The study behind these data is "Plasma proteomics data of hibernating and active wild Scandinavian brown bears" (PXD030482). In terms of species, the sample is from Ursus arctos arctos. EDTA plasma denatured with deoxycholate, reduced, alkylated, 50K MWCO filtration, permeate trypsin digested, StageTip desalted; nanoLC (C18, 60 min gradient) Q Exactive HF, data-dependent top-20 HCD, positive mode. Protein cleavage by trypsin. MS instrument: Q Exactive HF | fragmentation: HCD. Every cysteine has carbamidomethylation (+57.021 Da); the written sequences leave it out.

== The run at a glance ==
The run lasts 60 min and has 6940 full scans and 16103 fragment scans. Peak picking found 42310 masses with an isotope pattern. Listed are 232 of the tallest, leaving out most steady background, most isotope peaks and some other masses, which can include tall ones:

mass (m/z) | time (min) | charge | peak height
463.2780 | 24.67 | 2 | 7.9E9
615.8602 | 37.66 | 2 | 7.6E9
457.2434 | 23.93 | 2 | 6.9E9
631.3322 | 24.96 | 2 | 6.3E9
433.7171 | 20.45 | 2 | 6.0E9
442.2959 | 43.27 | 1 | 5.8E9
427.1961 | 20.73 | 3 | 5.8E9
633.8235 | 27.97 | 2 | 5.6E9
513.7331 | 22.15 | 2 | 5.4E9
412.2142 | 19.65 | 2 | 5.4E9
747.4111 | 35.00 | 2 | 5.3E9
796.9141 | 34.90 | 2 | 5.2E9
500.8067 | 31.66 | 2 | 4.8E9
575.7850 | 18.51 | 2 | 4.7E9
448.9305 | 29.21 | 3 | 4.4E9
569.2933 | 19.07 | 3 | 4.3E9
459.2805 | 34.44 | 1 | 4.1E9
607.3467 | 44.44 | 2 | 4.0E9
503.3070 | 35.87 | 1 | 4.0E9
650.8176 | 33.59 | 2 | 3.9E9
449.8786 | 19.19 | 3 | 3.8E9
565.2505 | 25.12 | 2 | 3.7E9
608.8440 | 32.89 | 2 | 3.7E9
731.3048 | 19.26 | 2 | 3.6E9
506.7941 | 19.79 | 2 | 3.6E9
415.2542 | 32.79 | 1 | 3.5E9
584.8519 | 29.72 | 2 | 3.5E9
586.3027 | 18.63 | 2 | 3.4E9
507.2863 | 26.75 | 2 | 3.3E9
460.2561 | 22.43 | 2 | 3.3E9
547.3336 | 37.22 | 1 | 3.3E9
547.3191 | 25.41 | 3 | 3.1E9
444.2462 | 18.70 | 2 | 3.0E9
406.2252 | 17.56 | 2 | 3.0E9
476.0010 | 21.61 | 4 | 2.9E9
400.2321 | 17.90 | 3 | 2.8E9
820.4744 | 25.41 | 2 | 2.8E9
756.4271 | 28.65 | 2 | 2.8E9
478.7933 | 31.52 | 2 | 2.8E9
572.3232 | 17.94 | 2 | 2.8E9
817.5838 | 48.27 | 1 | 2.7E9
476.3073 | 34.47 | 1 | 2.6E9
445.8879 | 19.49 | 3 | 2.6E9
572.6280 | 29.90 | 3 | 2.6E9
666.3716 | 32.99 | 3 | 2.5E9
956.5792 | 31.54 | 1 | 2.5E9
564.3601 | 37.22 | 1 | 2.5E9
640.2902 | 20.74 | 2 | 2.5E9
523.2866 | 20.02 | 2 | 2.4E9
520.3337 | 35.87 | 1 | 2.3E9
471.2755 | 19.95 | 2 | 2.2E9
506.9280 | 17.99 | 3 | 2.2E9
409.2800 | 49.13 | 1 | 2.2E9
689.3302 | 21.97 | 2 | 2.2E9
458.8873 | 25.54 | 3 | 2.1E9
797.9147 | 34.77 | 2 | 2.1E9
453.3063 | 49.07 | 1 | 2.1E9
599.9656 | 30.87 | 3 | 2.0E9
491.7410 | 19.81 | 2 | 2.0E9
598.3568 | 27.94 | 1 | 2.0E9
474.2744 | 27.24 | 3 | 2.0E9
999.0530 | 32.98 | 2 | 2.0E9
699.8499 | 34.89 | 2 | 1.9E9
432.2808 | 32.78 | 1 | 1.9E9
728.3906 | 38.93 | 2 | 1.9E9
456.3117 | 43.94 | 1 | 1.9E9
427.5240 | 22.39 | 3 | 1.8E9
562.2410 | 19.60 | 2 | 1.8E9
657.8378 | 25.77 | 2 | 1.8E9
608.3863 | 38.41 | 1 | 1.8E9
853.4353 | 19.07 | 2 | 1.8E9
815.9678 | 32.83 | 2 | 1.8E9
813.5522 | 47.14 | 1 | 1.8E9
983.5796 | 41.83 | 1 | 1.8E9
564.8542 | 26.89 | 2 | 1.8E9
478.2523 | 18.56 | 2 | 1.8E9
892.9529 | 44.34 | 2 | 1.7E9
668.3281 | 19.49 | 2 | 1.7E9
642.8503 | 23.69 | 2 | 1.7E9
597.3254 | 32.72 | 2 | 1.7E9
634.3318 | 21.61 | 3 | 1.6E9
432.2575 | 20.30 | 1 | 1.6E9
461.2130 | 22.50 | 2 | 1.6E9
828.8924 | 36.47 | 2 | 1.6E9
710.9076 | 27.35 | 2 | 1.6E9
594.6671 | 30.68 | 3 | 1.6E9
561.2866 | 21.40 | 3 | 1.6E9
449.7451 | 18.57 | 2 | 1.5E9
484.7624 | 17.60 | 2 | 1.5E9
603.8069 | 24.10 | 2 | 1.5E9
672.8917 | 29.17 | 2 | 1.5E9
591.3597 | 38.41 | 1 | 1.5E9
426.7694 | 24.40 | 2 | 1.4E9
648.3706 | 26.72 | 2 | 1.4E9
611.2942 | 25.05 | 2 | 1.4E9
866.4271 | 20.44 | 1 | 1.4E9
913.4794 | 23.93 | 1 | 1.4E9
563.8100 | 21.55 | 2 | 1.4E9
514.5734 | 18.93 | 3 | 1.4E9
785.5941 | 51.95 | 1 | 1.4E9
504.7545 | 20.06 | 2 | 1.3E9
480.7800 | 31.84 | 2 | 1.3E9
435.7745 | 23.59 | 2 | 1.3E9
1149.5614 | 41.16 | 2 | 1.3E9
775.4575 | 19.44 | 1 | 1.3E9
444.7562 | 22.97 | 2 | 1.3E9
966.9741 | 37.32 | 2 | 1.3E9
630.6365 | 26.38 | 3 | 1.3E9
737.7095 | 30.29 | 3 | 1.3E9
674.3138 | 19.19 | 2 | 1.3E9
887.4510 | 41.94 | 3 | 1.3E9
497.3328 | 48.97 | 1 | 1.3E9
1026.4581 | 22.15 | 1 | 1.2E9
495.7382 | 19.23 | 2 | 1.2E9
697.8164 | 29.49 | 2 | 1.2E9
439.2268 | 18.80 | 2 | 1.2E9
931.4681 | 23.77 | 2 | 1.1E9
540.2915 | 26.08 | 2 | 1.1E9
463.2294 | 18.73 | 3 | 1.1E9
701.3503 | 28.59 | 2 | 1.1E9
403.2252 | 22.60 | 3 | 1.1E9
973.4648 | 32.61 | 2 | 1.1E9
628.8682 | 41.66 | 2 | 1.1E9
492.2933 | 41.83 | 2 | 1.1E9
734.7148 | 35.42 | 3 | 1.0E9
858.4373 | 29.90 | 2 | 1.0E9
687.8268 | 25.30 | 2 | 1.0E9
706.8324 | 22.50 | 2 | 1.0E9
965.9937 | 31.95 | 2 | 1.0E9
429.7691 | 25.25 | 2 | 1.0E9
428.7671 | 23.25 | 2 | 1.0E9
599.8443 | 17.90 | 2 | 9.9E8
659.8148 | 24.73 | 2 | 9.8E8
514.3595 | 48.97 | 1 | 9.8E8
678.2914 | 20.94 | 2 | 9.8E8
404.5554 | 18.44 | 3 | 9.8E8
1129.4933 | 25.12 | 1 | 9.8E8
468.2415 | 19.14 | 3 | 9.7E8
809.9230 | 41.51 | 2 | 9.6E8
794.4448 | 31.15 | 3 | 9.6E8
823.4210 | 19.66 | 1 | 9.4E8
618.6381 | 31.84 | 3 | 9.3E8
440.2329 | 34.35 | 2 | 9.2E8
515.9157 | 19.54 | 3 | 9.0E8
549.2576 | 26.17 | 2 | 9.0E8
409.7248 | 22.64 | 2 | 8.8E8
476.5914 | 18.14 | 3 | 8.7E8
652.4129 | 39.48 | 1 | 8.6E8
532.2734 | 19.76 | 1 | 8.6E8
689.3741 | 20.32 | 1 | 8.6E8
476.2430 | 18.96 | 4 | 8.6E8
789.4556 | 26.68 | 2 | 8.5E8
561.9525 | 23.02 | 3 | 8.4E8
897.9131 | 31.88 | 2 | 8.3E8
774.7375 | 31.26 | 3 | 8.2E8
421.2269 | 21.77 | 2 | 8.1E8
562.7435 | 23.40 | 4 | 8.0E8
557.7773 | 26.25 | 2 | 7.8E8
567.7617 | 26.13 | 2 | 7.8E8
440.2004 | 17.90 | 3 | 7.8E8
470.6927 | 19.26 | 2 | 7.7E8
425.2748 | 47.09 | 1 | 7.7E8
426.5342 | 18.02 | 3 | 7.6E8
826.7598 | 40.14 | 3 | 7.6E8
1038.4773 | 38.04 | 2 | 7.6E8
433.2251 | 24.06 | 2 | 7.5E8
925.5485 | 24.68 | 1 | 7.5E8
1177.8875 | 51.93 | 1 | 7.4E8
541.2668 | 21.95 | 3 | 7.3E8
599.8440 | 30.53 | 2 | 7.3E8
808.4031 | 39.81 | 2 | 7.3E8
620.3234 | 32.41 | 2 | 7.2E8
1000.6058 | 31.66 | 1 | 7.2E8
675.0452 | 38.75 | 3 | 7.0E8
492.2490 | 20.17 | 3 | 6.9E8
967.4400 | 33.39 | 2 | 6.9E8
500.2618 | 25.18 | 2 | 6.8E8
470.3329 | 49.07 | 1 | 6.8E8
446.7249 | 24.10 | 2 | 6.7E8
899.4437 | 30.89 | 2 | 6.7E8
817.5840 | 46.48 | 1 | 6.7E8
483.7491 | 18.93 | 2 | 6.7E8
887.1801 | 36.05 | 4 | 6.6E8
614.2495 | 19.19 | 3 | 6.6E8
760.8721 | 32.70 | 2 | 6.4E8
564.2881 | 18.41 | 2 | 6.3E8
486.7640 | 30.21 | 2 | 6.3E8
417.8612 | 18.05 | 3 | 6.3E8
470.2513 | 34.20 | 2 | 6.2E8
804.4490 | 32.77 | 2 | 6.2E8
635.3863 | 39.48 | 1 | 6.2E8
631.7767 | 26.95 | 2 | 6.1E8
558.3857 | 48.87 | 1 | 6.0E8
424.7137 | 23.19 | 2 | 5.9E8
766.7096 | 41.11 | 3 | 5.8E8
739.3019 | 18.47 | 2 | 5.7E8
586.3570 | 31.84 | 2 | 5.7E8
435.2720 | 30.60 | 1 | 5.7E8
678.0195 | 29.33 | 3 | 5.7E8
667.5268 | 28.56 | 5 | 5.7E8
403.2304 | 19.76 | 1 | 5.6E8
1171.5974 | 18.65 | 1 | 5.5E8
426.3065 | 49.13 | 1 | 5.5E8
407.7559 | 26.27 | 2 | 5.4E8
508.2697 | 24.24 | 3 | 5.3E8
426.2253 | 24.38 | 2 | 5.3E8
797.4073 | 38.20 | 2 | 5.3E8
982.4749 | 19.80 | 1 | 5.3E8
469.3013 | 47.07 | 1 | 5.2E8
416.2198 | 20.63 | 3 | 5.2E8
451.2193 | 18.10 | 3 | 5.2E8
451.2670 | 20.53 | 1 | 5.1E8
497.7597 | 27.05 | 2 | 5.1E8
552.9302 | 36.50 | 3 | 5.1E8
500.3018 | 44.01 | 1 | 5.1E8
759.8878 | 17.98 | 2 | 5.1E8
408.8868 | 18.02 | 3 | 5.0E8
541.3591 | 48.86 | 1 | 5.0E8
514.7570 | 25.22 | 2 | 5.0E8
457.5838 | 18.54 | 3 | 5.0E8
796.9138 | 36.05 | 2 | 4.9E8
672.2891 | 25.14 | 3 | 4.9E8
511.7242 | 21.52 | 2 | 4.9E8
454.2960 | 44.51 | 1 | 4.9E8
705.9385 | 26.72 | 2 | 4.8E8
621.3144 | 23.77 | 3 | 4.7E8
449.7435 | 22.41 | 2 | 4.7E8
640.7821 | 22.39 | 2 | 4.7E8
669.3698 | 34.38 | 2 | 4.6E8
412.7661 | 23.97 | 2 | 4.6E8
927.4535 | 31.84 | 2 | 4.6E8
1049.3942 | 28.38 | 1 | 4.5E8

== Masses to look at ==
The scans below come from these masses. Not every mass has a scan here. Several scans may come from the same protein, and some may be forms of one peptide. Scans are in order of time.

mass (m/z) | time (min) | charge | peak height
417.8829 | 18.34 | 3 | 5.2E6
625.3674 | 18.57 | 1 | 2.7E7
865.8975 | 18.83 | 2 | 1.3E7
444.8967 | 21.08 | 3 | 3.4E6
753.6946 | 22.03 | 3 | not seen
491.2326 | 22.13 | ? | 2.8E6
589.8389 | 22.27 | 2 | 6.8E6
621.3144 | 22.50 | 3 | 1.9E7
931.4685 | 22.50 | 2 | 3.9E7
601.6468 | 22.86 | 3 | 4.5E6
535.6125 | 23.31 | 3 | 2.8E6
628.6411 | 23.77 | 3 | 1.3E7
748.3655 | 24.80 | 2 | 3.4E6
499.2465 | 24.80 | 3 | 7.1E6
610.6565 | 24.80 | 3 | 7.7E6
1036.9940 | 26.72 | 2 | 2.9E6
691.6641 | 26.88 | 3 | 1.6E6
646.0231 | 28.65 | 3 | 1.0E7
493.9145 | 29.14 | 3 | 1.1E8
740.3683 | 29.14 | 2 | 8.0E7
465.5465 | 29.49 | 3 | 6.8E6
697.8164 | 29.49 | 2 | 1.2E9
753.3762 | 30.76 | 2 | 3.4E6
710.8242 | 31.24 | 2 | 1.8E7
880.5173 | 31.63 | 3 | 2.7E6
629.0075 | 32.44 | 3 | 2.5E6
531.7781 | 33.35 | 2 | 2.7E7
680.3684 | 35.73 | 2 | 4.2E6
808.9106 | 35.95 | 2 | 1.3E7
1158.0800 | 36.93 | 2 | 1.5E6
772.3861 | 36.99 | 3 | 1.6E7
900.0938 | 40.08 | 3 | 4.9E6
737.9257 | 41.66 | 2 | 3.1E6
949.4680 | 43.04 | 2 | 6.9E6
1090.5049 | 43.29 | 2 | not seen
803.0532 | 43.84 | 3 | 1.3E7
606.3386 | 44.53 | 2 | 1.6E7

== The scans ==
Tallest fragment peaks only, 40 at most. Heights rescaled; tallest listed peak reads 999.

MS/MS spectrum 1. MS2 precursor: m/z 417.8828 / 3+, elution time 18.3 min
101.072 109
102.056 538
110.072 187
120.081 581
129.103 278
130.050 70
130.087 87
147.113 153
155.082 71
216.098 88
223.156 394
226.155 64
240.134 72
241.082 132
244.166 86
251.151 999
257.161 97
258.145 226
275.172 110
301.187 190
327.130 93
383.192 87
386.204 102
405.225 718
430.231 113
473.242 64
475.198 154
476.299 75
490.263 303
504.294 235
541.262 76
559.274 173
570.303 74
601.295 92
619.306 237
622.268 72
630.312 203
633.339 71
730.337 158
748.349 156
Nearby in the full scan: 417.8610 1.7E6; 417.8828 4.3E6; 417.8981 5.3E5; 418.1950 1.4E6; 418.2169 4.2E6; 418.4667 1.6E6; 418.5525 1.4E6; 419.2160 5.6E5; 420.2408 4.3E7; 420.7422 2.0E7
Labelled peaks:
147.113: y1 +K
275.172: y2 +Q
490.263: y4 +SQ
619.306: y5 +E
748.349: y6 +E
251.151: b2 +HL
405.225: b4 +PG
504.294: b5 +V
633.339: b6 +E
129.103: y1-H2O
130.087: y1-NH3
257.161: y2-H2O
258.145: y2-NH3
386.204: y3-NH3
601.295: y5-H2O
730.337: y6-H2O
223.156: a2
476.299: a5
155.082: int(PG)
216.098: int(SQ)
383.192: int(PGVE)
101.072: imm(Q)
102.056: imm(E)
110.072: imm(H)
First choice: HLPGVEESQQK - 99%

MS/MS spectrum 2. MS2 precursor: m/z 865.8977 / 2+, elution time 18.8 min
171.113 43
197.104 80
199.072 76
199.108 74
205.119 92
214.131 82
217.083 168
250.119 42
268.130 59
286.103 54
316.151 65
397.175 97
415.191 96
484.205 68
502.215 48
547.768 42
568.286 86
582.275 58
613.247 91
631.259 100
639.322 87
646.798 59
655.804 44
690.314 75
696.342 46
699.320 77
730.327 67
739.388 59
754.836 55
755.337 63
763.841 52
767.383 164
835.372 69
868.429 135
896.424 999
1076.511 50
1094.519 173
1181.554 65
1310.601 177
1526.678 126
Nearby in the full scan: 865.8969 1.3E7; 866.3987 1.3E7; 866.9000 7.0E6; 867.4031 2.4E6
Labelled peaks:
205.119: y2 +VS
835.372: y8
214.131: b2 +GR
568.286: b5 +PQE
639.322: b6 +A
696.342: b7 +G
767.383: b8 +A
896.424: b9 +E
1094.519: b11 +PT
547.768: b11(2+)
1181.554: b12 +S
1310.601: b13 +E
655.804: b13(2+)
699.320: b14(2+) +S
1526.678: b15 +E
763.841: b15(2+)
316.151: y3-H2O
197.104: b2-NH3
1076.511: b11-H2O
582.275: b12-H2O(2+)
646.798: b13-H2O(2+)
690.314: b14-H2O(2+)
754.836: b15-H2O(2+)
739.388: a8
868.429: a9
171.113: int(PT-CO)
199.072: int(SE-H2O)
199.108: int(PT)
217.083: int(SE)
502.215: int(PTSES)
631.259: int(PTSESE)
755.337: b15-H2O(2+) isotope
First choice: GRPQEAGAEPTSESEVS - 99%

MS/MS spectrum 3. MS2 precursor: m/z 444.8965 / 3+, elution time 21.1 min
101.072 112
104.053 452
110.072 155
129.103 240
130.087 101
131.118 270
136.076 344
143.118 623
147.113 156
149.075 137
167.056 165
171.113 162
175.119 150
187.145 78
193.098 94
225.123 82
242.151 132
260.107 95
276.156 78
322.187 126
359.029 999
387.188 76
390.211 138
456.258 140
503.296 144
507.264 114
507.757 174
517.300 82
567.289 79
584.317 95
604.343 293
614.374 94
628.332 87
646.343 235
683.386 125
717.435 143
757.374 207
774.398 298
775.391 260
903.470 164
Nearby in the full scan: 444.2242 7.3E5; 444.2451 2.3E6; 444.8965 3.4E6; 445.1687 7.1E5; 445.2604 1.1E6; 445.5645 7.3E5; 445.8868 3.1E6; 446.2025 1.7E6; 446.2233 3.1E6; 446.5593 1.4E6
Labelled peaks:
147.113: y1 +K
456.258: y4 +HAT
584.317: y5 +Q
683.386: y6 +V
903.470: y8 +GY
171.113: b2 +GL
129.103: y1-H2O
130.087: y1-NH3
567.289: y5-NH3
507.264: y9-H2O(2+)
507.757: y9-NH3(2+)
143.118: a2
101.072: imm(Q)
104.053: imm(M)
110.072: imm(H)
136.076: imm(Y)
First choice: GLMQGYVQHATK - 99%

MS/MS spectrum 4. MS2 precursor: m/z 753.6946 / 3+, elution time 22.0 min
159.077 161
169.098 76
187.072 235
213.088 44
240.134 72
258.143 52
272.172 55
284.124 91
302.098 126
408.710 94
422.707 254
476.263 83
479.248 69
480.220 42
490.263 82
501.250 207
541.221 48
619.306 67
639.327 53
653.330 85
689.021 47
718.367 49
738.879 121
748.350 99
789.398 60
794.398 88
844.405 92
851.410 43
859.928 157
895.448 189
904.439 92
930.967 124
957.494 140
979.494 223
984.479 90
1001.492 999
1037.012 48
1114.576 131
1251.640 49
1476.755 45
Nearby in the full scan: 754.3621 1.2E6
Relative to scan 1, this peptide measures about 1007.44 Da heavier. Recurring here: that scan's y4, y5 and y6.
Labelled peaks:
490.263: y4
619.306: y5 +E
748.350: y6 +E
904.439: y8 +GV
1001.492: y9 +P
501.250: y9(2+)
1114.576: y10 +L
1251.640: y11 +H
1476.755: y14 +GPA
738.879: y14(2+)
859.928: y16(2+) +NQ
895.448: y17(2+) +A
930.967: y18(2+) +A
979.494: y19(2+) +P
1037.012: y20(2+) +D
187.072: b2 +GE
302.098: b3 +D
258.143: y2-NH3
653.330: y12-NH3(2+)
794.398: y15-NH3(2+)
851.410: y16-NH3(2+)
159.077: a2
169.098: int(PA)
213.088: int(DP)
240.134: int(PAA)
284.124: int(DPA)
First choice: GEDPAANQGPAHLPGVEESQQK - 99%

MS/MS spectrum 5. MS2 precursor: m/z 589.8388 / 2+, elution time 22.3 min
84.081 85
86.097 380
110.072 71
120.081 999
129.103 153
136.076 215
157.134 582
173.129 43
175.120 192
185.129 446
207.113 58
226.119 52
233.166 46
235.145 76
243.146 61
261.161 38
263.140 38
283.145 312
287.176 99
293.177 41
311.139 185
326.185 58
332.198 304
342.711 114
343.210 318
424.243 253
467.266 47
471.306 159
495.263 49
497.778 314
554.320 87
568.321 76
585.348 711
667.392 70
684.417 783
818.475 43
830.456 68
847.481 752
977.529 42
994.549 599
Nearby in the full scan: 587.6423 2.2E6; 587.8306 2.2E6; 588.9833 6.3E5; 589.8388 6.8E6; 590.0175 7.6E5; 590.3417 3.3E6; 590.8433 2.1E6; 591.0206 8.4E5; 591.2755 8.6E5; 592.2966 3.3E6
Labelled peaks:
175.120: y1 +R
343.210: y3 +PA
471.306: y4 +K
585.348: y5 +N
293.177: y5(2+)
684.417: y6 +V
342.711: y6(2+)
847.481: y7 +Y
424.243: y7(2+)
994.549: y8 +F
497.778: y8(2+)
554.320: y9(2+) +L
185.129: b2 +AL
332.198: b3 +F
495.263: b4 +Y
467.266: b8(2+)
326.185: y3-NH3
568.321: y5-NH3
667.392: y6-NH3
830.456: y7-NH3
977.529: y8-NH3
157.134: a2
233.166: int(LF-CO)
235.145: int(YV-CO)
243.146: int(NK)
261.161: int(LF)
263.140: int(YV)
283.145: int(FY-CO)
311.139: int(FY)
84.081: imm(K-NH3)
86.097: imm(L/I)
120.081: imm(F)
136.076: imm(Y)
First choice: ALFYVNKPAR - 99%

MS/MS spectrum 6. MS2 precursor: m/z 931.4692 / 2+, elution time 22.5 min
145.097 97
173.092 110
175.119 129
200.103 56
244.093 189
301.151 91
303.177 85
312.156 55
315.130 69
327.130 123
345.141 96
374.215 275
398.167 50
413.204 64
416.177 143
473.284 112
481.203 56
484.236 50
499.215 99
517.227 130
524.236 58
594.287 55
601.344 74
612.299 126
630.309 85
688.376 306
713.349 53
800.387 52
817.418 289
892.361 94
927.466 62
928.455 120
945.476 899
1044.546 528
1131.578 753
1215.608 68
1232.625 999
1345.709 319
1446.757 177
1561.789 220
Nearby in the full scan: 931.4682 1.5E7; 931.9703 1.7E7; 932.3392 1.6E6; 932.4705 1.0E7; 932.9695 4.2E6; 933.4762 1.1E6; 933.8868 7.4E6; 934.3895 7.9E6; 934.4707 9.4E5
Labelled peaks:
175.119: y1 +R
303.177: y2 +Q
374.215: y3 +A
473.284: y4 +V
601.344: y5 +Q
688.376: y6 +S
817.418: y7 +E
945.476: y8 +Q
1044.546: y9 +V
1131.578: y10 +S
1232.625: y11 +T
1345.709: y12 +L
1446.757: y13 +T
1561.789: y14 +D
173.092: b2 +TA
301.151: b3 +Q
416.177: b4 +D
517.227: b5 +T
630.309: b6 +L
927.466: y8-H2O
928.455: y8-NH3
1215.608: y11-NH3
398.167: b4-H2O
499.215: b5-H2O
612.299: b6-H2O
713.349: b7-H2O
800.387: b8-H2O
145.097: a2
200.103: int(AQ)
244.093: int(QD)
315.130: int(AQD)
327.130: int(QDT-H2O)
345.141: int(QDT)
First choice: TAQDTLTSVQESQVAQR - 99%

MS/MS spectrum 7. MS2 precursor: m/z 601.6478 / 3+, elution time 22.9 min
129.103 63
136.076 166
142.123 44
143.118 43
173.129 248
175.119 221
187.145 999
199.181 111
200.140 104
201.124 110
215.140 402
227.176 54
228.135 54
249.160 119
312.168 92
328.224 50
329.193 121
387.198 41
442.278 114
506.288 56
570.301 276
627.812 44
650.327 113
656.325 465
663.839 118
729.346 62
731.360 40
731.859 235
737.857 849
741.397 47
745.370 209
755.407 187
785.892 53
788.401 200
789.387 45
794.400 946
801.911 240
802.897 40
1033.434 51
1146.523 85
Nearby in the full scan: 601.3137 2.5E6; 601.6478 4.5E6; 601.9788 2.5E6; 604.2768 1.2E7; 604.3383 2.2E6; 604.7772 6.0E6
Labelled peaks: nothing assigned
First choice: no peptide assigned

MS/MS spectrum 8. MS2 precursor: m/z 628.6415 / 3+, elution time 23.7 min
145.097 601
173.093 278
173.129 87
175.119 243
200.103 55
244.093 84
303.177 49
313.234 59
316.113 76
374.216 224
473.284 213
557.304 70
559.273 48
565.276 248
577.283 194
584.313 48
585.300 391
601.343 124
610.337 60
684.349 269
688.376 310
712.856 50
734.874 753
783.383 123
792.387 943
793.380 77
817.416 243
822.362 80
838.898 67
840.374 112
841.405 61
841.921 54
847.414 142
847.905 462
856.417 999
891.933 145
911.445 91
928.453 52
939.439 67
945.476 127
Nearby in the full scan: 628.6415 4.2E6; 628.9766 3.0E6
Labelled peaks: nothing assigned
First choice: unidentified

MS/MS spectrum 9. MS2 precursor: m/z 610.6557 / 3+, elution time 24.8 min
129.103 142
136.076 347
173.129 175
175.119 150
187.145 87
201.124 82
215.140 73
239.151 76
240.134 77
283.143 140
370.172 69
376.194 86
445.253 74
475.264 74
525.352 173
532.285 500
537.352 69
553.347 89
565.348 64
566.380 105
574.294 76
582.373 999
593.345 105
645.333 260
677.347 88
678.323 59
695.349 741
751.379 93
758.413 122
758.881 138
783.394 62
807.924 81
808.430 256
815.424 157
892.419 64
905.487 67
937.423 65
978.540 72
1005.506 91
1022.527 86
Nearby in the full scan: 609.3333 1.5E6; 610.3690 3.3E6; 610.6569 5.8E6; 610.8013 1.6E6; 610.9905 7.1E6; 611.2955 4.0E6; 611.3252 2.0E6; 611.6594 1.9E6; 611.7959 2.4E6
Labelled peaks:
175.119: y1 +R
376.194: y3 +SN
475.264: y4 +V
532.285: y5 +G
695.349: y6 +Y
808.430: y7 +I
978.540: y9 +GL
1022.527: b10
678.323: y6-NH3
239.151: b2-H2O
240.134: b2-NH3
892.419: b9-NH3
1005.506: b10-NH3
283.143: int(PGQ)
370.172: int(PGQS)
136.076: imm(Y)
First choice: QKPGQSPEGLIYGVSNR - 40%; or something else - 60%

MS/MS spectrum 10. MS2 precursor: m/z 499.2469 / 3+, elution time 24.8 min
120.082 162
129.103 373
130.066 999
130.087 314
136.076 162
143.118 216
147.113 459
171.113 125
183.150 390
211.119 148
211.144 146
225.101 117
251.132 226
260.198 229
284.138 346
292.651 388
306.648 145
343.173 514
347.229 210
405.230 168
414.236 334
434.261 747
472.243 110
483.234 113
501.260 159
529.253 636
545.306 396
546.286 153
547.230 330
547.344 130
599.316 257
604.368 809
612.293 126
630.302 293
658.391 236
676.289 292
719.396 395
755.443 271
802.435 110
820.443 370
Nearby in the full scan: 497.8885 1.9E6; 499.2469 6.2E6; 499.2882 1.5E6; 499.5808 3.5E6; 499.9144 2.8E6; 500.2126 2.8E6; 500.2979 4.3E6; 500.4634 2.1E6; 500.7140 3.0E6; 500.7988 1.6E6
Labelled peaks:
147.113: y1 +K
260.198: y2 +L
347.229: y3 +S
434.261: y4 +S
547.344: y5 +I
604.368: y6 +G
719.396: y7 +D
820.443: y8 +T
343.173: b3 +ARD
529.253: b4 +W
676.289: b5 +M[Oxidation]
129.103: y1-H2O
130.087: y1-NH3
802.435: y8-H2O
211.119: b2-NH3
612.293: b5-CH4SO
501.260: a4
143.118: int(GI-CO)
171.113: int(GI)
First choice: ARDWM[Oxidation]TDGISSLK - 99%

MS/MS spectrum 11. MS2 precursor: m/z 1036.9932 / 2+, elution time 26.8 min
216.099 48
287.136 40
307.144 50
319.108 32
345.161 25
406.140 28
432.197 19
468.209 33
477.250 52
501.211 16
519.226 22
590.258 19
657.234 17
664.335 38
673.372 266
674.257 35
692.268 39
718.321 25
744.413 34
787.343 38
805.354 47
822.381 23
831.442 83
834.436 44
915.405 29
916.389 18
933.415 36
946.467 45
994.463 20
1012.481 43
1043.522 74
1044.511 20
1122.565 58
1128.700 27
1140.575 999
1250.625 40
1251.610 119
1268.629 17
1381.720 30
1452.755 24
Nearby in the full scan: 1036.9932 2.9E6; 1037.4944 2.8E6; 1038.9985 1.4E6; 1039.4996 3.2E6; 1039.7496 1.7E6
Labelled peaks:
307.144: y2 +CK
477.250: y4 +GL
673.372: y6 +PV
744.413: y7 +A
831.442: y8 +S
946.467: y9 +D
1043.522: y10 +P
1140.575: y11 +P
1268.629: y12 +Q
1381.720: y13 +L
1452.755: y14 +A
216.099: b2 +SQ
287.136: b3 +A
692.268: b7
805.354: b8 +L
933.415: b9 +Q
1122.565: y11-H2O
1250.625: y12-H2O
1251.610: y12-NH3
674.257: b7-H2O
787.343: b8-H2O
915.405: b9-H2O
916.389: b9-NH3
319.108: int(SCA)
345.161: int(CAL)
406.140: int(ASSC)
468.209: int(PPDSA)
First choice: SQASSCALQPPDSAPVGLCK - 99%

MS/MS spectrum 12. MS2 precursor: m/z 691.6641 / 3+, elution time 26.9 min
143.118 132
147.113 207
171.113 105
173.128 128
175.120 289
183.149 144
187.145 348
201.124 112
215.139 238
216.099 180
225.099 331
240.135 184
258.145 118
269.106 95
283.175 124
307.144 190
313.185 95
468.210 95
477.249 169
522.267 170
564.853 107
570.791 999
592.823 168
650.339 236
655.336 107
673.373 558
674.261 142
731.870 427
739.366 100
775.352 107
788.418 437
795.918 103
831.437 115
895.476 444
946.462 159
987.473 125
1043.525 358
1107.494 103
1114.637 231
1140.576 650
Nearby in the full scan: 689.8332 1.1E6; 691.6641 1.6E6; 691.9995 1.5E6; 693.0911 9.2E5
The same neutral mass as scan 11, in a different charge state and at about the same time. Recurring here: that scan's b2, y2, y4, y6, y8, y9, y10 and y11.
Labelled peaks:
147.113: y1 +K
307.144: y2 +C
477.249: y4 +GL
673.373: y6 +PV
831.437: y8 +SA
946.462: y9 +D
1043.525: y10 +P
522.267: y10(2+)
1140.576: y11 +P
570.791: y11(2+)
216.099: b2 +SQ
674.261: b7-H2O
143.118: int(GL-CO)
171.113: int(GL)
313.185: int(ALQ)
468.210: int(PPDSA)
First choice: SQASSCALQPPDSAPVGLCK - 90%

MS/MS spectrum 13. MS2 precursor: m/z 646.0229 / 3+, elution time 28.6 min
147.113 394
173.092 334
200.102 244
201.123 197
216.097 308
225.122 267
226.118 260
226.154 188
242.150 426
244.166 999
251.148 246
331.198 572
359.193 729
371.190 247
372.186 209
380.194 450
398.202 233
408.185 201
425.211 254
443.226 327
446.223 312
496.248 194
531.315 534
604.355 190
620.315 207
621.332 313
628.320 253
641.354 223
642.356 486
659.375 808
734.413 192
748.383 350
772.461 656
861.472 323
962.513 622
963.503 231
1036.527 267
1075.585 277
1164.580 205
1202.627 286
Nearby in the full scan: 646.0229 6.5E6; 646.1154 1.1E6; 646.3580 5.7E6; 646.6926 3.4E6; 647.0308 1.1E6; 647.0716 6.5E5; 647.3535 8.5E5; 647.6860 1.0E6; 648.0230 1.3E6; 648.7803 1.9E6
Labelled peaks:
147.113: y1 +K
244.166: y2 +P
331.198: y3 +S
531.315: y5 +SL
659.375: y6 +Q
772.461: y7 +L
1202.627: y11
242.150: b2 +LQ
371.190: b3 +E
621.332: b5 +LH
734.413: b6 +L
1036.527: b9 +STN
1164.580: b10 +Q
226.154: y2-H2O
641.354: y6-H2O
642.356: y6-NH3
225.122: b2-NH3
201.123: int(LS)
216.097: int(TN)
251.148: int(LH)
380.194: int(ELH)
First choice: LQELHLSTNQLQSLSPK - 99%

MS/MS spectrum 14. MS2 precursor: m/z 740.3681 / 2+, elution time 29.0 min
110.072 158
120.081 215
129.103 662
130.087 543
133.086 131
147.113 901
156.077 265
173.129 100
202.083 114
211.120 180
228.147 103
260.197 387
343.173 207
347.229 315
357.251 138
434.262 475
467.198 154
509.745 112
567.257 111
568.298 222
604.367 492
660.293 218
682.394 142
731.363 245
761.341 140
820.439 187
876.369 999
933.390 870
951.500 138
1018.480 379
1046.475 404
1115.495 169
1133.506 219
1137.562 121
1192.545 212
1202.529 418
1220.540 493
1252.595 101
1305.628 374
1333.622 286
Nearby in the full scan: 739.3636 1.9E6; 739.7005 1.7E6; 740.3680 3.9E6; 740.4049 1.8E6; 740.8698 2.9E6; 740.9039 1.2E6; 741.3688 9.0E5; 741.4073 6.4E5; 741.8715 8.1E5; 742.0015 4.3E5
Against scan 10, this peptide measures about 16.00 Da lighter. The peaks in common include scan 10's b3, y1, y2, y3, y4, y6 and y8. Moved by the same mass: that scan's b5 to 660.293.
Labelled peaks:
147.113: y1 +K
260.197: y2 +L
347.229: y3 +S
434.262: y4 +S
604.367: y6 +GI
820.439: y8 +TD
1137.562: y10 +WM
1252.595: y11 +D
228.147: b2 +AR
343.173: b3 +D
660.293: b5 +WM
761.341: b6 +T
876.369: b7 +D
933.390: b8 +G
467.198: b8(2+)
1046.475: b9 +I
1133.506: b10 +S
567.257: b10(2+)
1220.540: b11 +S
1333.622: b12 +L
129.103: y1-H2O
130.087: y1-NH3
211.120: b2-NH3
1115.495: b10-H2O
1202.529: b11-H2O
1018.480: a9
1192.545: a11
1305.628: a12
731.363: parent-H2O(2+)
First choice: ARDWMTDGISSLK - 99%

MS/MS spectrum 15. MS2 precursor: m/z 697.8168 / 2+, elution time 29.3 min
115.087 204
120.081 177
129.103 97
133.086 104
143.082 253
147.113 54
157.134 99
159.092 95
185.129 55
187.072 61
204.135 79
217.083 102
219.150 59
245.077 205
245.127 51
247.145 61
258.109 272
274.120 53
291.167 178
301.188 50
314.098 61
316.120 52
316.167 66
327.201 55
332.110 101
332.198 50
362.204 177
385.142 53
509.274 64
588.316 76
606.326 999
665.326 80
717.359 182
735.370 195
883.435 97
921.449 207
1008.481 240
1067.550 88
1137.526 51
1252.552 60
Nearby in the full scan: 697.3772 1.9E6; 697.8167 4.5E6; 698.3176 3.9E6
Labelled peaks:
147.113: y1 +K
204.135: y2 +G
291.167: y3 +S
362.204: y4 +A
509.274: y5 +F
606.326: y6 +P
735.370: y7 +E
921.449: y8 +W
1008.481: y9 +S
1137.526: y10 +E
1252.552: y11 +D
143.082: b2 +AA
258.109: b3 +D
129.103: y1-H2O
588.316: y6-H2O
717.359: y7-H2O
115.087: a2
187.072: int(AD)
217.083: int(ES)
245.077: int(DE)
245.127: int(PF)
274.120: int(SW)
314.098: int(DES-H2O)
316.167: int(PFA)
332.110: int(DES)
120.081: imm(F)
159.092: imm(W)
First choice: AADESWEPFASGK - 99%

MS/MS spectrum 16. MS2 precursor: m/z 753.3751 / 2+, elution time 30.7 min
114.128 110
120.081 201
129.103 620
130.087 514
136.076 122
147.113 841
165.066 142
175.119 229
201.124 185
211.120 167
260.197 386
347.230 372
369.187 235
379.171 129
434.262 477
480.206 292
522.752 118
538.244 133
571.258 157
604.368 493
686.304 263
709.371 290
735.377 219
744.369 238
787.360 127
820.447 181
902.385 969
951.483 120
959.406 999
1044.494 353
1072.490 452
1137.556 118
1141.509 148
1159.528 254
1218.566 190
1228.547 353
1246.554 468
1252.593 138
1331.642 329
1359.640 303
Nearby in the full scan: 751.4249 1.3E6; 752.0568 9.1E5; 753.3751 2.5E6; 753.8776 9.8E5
Relative to scan 14, this peptide measures about 26.01 Da heavier. Recurring here: scan 14's y1, y2, y3, y4, y6, y8, y10 and y11. Moved by the same mass: that scan's b3 to 369.187, b5 to 686.304, b6 to 787.360, b7 to 902.385, b8 to 959.406.
Labelled peaks:
147.113: y1 +K
260.197: y2 +L
347.230: y3 +S
434.262: y4 +S
604.368: y6 +GI
820.447: y8 +TD
951.483: y9 +M
1137.556: y10 +W
1252.593: y11 +D
369.187: b3 +[Delta:H(2)C(2)]-ARD
686.304: b5 +WM
787.360: b6 +T
902.385: b7 +D
959.406: b8 +G
480.206: b8(2+)
1072.490: b9 +I
1159.528: b10 +S
1246.554: b11 +S
1359.640: b12 +L
129.103: y1-H2O
130.087: y1-NH3
538.244: b4-NH3
1141.509: b10-H2O
571.258: b10-H2O(2+)
1228.547: b11-H2O
1044.494: a9
1218.566: a11
1331.642: a12
744.369: parent-H2O(2+)
201.124: int(IS)
First choice: [Delta:H(2)C(2)]-ARDWMTDGISSLK - 80%; or something else - 20%

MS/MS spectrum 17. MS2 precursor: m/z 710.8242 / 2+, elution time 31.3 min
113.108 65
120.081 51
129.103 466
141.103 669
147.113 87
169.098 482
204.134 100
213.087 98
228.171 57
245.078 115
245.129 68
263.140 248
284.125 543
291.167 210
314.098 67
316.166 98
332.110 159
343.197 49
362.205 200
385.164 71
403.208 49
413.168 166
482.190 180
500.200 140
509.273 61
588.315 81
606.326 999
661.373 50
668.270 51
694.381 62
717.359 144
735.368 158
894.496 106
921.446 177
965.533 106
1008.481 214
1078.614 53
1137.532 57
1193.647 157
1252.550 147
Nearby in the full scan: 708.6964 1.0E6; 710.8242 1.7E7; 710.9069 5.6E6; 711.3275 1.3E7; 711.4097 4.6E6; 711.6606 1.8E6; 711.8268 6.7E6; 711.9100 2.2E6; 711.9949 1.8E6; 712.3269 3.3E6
Relative to scan 15, this peptide measures about 26.01 Da heavier. Recurring here: that scan's y4, y5, y6, y7, y8, y9, y10 and y11. Moved by the same mass: scan 15's b2 to 169.098, b3 to 284.125.
Labelled peaks:
147.113: y1 +K
204.134: y2 +G
291.167: y3 +S
362.205: y4 +A
509.273: y5 +F
606.326: y6 +P
735.368: y7 +E
921.446: y8 +W
1008.481: y9 +S
1137.532: y10 +E
1252.550: y11 +D
169.098: b2 +[Delta:H(2)C(2)]-AA
284.125: b3 +D
413.168: b4 +E
500.200: b5 +S
129.103: y1-H2O
588.315: y6-H2O
717.359: y7-H2O
482.190: b5-H2O
668.270: b6-H2O
141.103: a2
245.078: int(DE)
245.129: int(PF)
314.098: int(DES-H2O)
316.166: int(PFA)
332.110: int(DES)
120.081: imm(F)
First choice: [Delta:H(2)C(2)]-AADESWEPFASGK - 90%

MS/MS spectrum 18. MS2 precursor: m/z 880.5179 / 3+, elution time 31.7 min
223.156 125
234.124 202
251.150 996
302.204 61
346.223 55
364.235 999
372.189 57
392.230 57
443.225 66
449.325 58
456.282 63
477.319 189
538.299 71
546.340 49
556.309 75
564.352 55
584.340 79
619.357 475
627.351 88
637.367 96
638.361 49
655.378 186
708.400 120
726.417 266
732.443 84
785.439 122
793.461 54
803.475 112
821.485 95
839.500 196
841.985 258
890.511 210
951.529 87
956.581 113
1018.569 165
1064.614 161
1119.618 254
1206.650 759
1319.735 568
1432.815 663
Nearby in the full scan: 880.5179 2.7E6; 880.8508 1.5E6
Labelled peaks: nothing assigned
First choice: no reliable match

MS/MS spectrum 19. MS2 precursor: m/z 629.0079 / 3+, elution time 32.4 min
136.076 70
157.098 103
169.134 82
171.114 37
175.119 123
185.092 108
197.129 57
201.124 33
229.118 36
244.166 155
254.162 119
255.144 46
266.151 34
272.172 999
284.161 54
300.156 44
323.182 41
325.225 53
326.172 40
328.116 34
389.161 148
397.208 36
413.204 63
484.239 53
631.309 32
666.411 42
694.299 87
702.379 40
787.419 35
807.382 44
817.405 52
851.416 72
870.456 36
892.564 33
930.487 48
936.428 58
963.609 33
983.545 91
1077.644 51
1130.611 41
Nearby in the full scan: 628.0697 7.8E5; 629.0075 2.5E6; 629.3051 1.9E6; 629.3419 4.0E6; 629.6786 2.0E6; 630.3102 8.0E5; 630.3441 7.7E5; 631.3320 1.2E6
Labelled peaks:
175.119: y1 +R
272.172: y2 +P
702.379: y6
817.405: y7 +D
930.487: y8 +L
185.092: b2 +SP
284.161: b3 +V
413.204: b4 +E
484.239: b5 +A
631.309: b6 +F
254.162: y2-H2O
255.144: y2-NH3
266.151: b3-H2O
157.098: a2
169.134: int(PV-CO)
197.129: int(PV)
201.124: int(VE-CO)
229.118: int(VE)
300.156: int(VEA)
325.225: int(PVK)
326.172: int(PVE)
397.208: int(PVEA)
First choice: SPVEAFPVKLDLTTDPR - 99%

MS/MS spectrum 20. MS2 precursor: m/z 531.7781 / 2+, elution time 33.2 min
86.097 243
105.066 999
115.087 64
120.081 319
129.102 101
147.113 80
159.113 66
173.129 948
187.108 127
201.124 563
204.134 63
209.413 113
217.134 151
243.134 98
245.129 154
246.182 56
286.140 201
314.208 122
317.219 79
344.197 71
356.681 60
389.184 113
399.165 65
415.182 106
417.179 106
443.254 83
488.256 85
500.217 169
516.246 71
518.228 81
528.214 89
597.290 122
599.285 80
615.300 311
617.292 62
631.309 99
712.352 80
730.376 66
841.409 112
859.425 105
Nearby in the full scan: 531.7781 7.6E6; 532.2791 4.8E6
Labelled peaks:
147.113: y1 +K
204.134: y2 +G
317.219: y3 +L
631.309: b5
859.425: b7 +DL
129.102: y1-H2O
187.108: y2-NH3
615.300: y6-NH3
841.409: b7-H2O
86.097: imm(L/I)
First choice: [Acetyl]-M[Oxidation]IKAEDLGK - 35%; or something else - 65%

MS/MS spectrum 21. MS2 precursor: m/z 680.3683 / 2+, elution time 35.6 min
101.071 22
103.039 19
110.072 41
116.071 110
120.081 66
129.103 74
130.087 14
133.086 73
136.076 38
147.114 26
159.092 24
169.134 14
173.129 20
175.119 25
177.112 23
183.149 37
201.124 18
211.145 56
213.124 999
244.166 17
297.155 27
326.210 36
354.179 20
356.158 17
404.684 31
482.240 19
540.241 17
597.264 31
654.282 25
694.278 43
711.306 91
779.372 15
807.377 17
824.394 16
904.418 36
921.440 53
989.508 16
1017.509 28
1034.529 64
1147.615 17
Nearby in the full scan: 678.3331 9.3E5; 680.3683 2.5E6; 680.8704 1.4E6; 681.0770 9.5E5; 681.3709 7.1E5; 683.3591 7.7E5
Labelled peaks:
116.071: y1 +P
213.124: y2 +P
326.210: y3 +L
354.179: b4
482.240: b5 +Q
597.264: b6 +D
711.306: b7 +N
921.440: b9 +PL
1034.529: b10 +I
1147.615: b11 +L
694.278: b7-NH3
904.418: b9-NH3
1017.509: b10-NH3
183.149: int(PL-CO)
211.145: int(PL)
297.155: int(PAQ)
540.241: int(PAQQD)
654.282: int(PAQQDN)
101.071: imm(Q)
First choice: GPAQQDNPLILPP - 99%

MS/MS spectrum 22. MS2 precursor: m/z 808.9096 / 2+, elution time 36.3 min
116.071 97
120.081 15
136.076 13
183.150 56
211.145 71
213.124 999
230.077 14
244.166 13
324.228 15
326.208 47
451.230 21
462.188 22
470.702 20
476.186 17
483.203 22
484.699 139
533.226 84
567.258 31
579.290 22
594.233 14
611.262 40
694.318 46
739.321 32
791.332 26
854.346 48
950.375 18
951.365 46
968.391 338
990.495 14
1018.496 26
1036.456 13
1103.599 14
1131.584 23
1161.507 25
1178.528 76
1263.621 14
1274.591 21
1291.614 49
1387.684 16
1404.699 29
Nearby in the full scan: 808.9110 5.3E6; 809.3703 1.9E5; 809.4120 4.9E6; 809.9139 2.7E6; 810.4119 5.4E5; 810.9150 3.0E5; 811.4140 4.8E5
Relative to scan 21, this peptide measures about 257.08 Da heavier. Shared peaks include scan 21's y1, y2 and y3. Shifted by that mass: that scan's b4 to 611.262 (b6 here), b5 to 739.321 (b7 here), b6 to 854.346 (b8 here), b7 to 968.391 (b9 here), b9 to 1178.528 (b11 here).
Labelled peaks:
116.071: y1 +P
213.124: y2 +P
326.208: y3 +L
483.203: b5
611.262: b6 +Q
739.321: b7 +Q
854.346: b8 +D
968.391: b9 +N
1178.528: b11 +PL
1291.614: b12 +I
1404.699: b13 +L
594.233: b6-NH3
950.375: b9-H2O
951.365: b9-NH3
1161.507: b11-NH3
1274.591: b12-NH3
1263.621: a12
183.150: int(PL-CO)
211.145: int(PL)
230.077: int(DN)
324.228: int(PLI)
451.230: int(PGPAQ)
579.290: int(PGPAQQ)
First choice: CPGPAQQDNPLILPP - 99%

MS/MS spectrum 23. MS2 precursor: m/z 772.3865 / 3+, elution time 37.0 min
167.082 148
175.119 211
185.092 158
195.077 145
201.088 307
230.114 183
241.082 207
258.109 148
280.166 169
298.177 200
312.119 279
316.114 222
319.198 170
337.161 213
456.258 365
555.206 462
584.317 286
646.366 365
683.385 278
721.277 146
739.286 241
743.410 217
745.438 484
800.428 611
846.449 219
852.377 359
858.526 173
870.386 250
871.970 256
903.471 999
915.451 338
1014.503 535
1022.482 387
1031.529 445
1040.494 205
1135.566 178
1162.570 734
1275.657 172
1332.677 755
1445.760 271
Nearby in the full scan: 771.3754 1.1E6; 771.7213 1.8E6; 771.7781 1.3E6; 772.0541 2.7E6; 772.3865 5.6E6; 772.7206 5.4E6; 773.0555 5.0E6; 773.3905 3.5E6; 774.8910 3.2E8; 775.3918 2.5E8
Against scan 3, this peptide measures about 982.47 Da heavier. Shared peaks include scan 3's y4, y5, y6 and y8.
Labelled peaks:
319.198: y3 +ATK
456.258: y4 +H
584.317: y5 +Q
683.385: y6 +V
846.449: y7 +Y
903.471: y8 +G
1031.529: y9 +Q
1162.570: y10 +M
1275.657: y11 +L
1332.677: y12 +G
1445.760: y13 +L
871.970: y16(2+) +PSL
258.109: b2 +QE
870.386: b8
1040.494: b10 +LG
1014.503: y9-NH3
241.082: b2-NH3
312.119: b3-NH3
555.206: b5-H2O
739.286: b7-H2O
852.377: b8-H2O
1022.482: b10-H2O
1135.566: b11-H2O
230.114: a2
167.082: int(PS-H2O)
185.092: int(PS)
201.088: int(EA)
280.166: int(PSL-H2O)
298.177: int(PSL)
316.114: int(AED)
337.161: int(QHA)
First choice: QEAEDPSLLGLMQGYVQHATK - 99%

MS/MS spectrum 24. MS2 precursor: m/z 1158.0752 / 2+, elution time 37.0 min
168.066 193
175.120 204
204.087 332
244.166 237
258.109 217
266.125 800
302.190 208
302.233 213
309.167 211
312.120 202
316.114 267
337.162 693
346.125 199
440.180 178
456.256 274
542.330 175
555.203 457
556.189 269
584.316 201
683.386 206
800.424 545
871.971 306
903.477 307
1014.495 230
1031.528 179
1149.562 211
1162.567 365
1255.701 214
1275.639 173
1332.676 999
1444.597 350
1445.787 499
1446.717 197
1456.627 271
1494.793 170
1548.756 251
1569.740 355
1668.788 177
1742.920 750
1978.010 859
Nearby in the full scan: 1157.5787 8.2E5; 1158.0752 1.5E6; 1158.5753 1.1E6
Same neutral mass as scan 23, in a different charge state and at about the same time. Shared peaks include that scan's y5, y6, y8, y9, y10, y11, y12 and y16(2+).
Labelled peaks:
456.256: y4
584.316: y5 +Q
683.386: y6 +V
903.477: y8 +GY
1031.528: y9 +Q
1162.567: y10 +M
1275.639: y11 +L
1332.676: y12 +G
1742.920: y16
871.971: y16(2+)
258.109: b2 +QE
1014.495: y9-NH3
312.120: b3-NH3
440.180: b4-H2O
555.203: b5-H2O
556.189: b5-NH3
1149.562: parent-NH3(2+)
266.125: int(QH)
316.114: int(AED)
337.162: int(QHA)
First choice: QEAEDPSLLGLMQGYVQHATK - 99%

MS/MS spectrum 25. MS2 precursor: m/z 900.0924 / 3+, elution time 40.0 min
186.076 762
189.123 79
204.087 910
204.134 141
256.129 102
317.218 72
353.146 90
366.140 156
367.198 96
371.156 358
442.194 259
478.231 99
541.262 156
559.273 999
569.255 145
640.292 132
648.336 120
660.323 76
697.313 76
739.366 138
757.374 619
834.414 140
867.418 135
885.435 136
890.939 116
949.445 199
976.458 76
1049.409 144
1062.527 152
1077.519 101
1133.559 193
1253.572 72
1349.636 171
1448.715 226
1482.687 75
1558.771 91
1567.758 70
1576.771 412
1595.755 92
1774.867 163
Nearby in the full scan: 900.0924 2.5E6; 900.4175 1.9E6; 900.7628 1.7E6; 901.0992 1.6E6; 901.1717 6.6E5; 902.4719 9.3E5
Labelled peaks: nothing assigned
First choice: unidentified

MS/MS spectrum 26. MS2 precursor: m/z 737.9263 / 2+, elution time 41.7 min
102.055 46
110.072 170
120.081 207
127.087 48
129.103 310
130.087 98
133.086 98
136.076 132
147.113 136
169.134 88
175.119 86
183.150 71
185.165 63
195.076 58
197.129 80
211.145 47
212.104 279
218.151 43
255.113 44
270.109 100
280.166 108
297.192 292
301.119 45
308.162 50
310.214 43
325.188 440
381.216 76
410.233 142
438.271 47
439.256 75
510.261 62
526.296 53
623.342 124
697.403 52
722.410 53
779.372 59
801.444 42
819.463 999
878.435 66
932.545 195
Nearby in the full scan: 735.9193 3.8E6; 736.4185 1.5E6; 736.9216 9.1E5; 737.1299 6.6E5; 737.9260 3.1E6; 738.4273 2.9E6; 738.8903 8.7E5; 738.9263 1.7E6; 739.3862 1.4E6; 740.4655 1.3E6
Labelled peaks: nothing assigned
First choice: no peptide assigned

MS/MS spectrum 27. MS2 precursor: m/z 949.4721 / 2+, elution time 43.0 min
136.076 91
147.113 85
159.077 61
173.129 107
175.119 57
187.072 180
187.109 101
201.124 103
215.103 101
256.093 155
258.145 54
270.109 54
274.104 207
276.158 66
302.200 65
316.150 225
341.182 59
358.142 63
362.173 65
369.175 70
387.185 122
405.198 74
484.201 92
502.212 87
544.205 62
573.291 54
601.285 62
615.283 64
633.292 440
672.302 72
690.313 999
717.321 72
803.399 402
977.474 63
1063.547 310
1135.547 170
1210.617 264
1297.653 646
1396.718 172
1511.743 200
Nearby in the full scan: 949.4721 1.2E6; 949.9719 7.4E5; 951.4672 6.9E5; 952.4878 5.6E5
Labelled peaks:
147.113: y1 +K
276.158: y2 +E
405.198: y3 +E
633.292: y5 +PM
690.313: y6 +G
803.399: y7 +L
1063.547: y9 +LF
1210.617: y10 +F
1297.653: y11 +S
1396.718: y12 +V
1511.743: y13 +D
187.072: b2 +GE
274.104: b3 +S
387.185: b4 +L
502.212: b5 +D
601.285: b6 +V
258.145: y2-H2O
615.283: y5-H2O
672.302: y6-H2O
256.093: b3-H2O
369.175: b4-H2O
484.201: b5-H2O
159.077: a2
573.291: a6
173.129: int(SL-CO)
187.109: int(VS)
201.124: int(SL)
215.103: int(DV)
316.150: int(SLD)
358.142: int(PME)
First choice: GESLDVSFLFLGPMEEK - 99%

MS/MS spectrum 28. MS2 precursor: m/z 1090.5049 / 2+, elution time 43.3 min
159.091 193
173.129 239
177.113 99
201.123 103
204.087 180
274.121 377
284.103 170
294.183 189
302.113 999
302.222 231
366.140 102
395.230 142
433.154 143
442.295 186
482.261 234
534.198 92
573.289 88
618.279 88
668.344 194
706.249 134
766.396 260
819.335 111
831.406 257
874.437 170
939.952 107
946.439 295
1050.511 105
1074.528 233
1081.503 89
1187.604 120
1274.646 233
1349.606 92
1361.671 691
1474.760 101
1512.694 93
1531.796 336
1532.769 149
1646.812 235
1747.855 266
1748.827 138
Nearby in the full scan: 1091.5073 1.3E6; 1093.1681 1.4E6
Labelled peaks:
294.183: y2 +FK
395.230: y3 +T
482.261: y4 +S
668.344: y5 +W
831.406: y6 +Y
946.439: y7 +D
1074.528: y8 +K
1187.604: y9 +L
1274.646: y10 +S
1361.671: y11 +S
1474.760: y12 +I
1531.796: y13 +G
766.396: y13(2+)
1646.812: y14 +D
1747.855: y15 +T
874.437: y15(2+)
939.952: y16(2+) +M
302.113: b2 +DW
433.154: b3 +M
534.198: b4 +T
706.249: b6 +DG
819.335: b7 +I
1349.606: b12
284.103: b2-H2O
274.121: a2
1081.503: parent-H2O(2+)
173.129: int(IS-CO)
201.123: int(IS)
159.091: imm(W)
First choice: DWMTDGISSLKDYWSTFK - 99%

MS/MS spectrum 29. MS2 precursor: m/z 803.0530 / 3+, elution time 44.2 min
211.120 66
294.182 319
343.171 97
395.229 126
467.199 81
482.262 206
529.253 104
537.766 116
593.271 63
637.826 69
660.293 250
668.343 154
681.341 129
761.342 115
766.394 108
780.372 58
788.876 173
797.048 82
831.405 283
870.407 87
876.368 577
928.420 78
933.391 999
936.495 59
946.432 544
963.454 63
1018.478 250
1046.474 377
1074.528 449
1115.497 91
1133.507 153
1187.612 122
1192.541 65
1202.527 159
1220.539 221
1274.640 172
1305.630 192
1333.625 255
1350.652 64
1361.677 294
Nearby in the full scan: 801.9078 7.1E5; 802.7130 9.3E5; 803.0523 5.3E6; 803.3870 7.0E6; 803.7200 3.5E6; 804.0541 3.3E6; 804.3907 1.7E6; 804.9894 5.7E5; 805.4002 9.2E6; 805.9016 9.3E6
Against scan 28, this peptide measures about 227.14 Da heavier. The peaks in common include that scan's y5, y6, y7, y8, y9, y10, y11 and y13(2+). Moved by the same mass: that scan's b2 to 529.253 (b4 here), b3 to 660.293 (b5 here), b4 to 761.342 (b6 here), b6 to 933.391 (b8 here), b7 to 1046.474 (b9 here).
Labelled peaks:
294.182: y2 +FK
395.229: y3 +T
482.262: y4 +S
668.343: y5 +W
831.405: y6 +Y
946.432: y7 +D
1074.528: y8 +K
537.766: y8(2+)
1187.612: y9 +L
1274.640: y10 +S
637.826: y10(2+)
1361.677: y11 +S
681.341: y11(2+)
766.394: y13(2+) +GI
343.171: b3 +ARD
529.253: b4 +W
660.293: b5 +M
761.342: b6 +T
876.368: b7 +D
933.391: b8 +G
467.199: b8(2+)
1046.474: b9 +I
1133.507: b10 +S
1220.539: b11 +S
1333.625: b12 +L
788.876: b14(2+) +KD
870.407: b15(2+) +Y
963.454: b16(2+) +W
928.420: y7-H2O
211.120: b2-NH3
1115.497: b10-H2O
1202.527: b11-H2O
1018.478: a9
1192.541: a11
1305.630: a12
797.048: parent-H2O(3+)
593.271: int(KDYW)
First choice: ARDWMTDGISSLKDYWSTFK - 99%

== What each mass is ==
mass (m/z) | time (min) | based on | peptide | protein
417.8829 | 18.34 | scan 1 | HLPGVEESQQK | FETUB
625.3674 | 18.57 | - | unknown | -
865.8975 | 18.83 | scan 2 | GRPQEAGAEPTSESEVS | KNG1
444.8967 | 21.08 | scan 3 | GLMQGYVQHATK | APOC3
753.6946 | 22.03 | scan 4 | GEDPAANQGPAHLPGVEESQQK | FETUB
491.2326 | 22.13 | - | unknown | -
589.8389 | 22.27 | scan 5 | ALFYVNKPAR | FETUB
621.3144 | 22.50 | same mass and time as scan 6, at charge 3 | TAQDTLTSVQESQVAQR | APOC3
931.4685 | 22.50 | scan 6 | TAQDTLTSVQESQVAQR | APOC3
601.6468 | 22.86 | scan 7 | unknown | -
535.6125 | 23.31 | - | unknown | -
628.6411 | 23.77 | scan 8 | unknown | -
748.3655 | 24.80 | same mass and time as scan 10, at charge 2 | ARDWM[Oxidation]TDGISSLK | APOC3
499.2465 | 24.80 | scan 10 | ARDWM[Oxidation]TDGISSLK | APOC3
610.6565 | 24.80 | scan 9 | QKPGQSPEGLIYGVSNR (only a guess) | -
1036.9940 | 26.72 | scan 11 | SQASSCALQPPDSAPVGLCK | FETUB
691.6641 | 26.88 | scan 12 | SQASSCALQPPDSAPVGLCK | FETUB
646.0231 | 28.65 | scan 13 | LQELHLSTNQLQSLSPK | LRG1
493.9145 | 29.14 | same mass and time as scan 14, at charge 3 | ARDWMTDGISSLK | APOC3
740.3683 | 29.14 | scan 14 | ARDWMTDGISSLK | APOC3
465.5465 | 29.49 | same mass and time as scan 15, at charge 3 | AADESWEPFASGK | TTR
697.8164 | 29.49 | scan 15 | AADESWEPFASGK | TTR
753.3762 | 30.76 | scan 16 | [Delta:H(2)C(2)]-ARDWMTDGISSLK (uncertain) | APOC3, if the peptide is right
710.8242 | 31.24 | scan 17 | [Delta:H(2)C(2)]-AADESWEPFASGK | TTR
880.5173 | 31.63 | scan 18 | unknown | -
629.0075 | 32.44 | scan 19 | SPVEAFPVKLDLTTDPR | FETUB
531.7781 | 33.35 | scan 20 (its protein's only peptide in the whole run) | [Acetyl]-M[Oxidation]IKAEDLGK (only a guess) | TDRD1, if the peptide is right (rests on one peptide)
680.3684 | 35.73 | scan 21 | GPAQQDNPLILPP | FETUB
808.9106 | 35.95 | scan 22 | CPGPAQQDNPLILPP | FETUB
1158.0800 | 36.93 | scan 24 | QEAEDPSLLGLMQGYVQHATK | APOC3
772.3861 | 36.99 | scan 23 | QEAEDPSLLGLMQGYVQHATK | APOC3
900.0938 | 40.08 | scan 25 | unknown | -
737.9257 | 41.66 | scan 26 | unknown | -
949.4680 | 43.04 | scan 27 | GESLDVSFLFLGPMEEK | a variant or close relative of FETUB
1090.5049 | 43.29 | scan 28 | DWMTDGISSLKDYWSTFK | APOC3
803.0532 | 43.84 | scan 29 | ARDWMTDGISSLKDYWSTFK | APOC3
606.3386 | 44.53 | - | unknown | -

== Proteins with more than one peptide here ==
- Scans 1, 4, 5, 11, 12, 19, 21, 22 and 27: 8 peptides of Fetuin B (FETUB, A0A452RLE8, Ursus americanus) or of its close relatives.
- Scans 3, 6, 10, 14, 23, 24, 28 and 29: 6 peptides of Apolipoprotein C-III (APOC3, A0A452S109, Ursus americanus). These scans cover residues 21-78 of its 100 residues. Scan 16 may belong here too.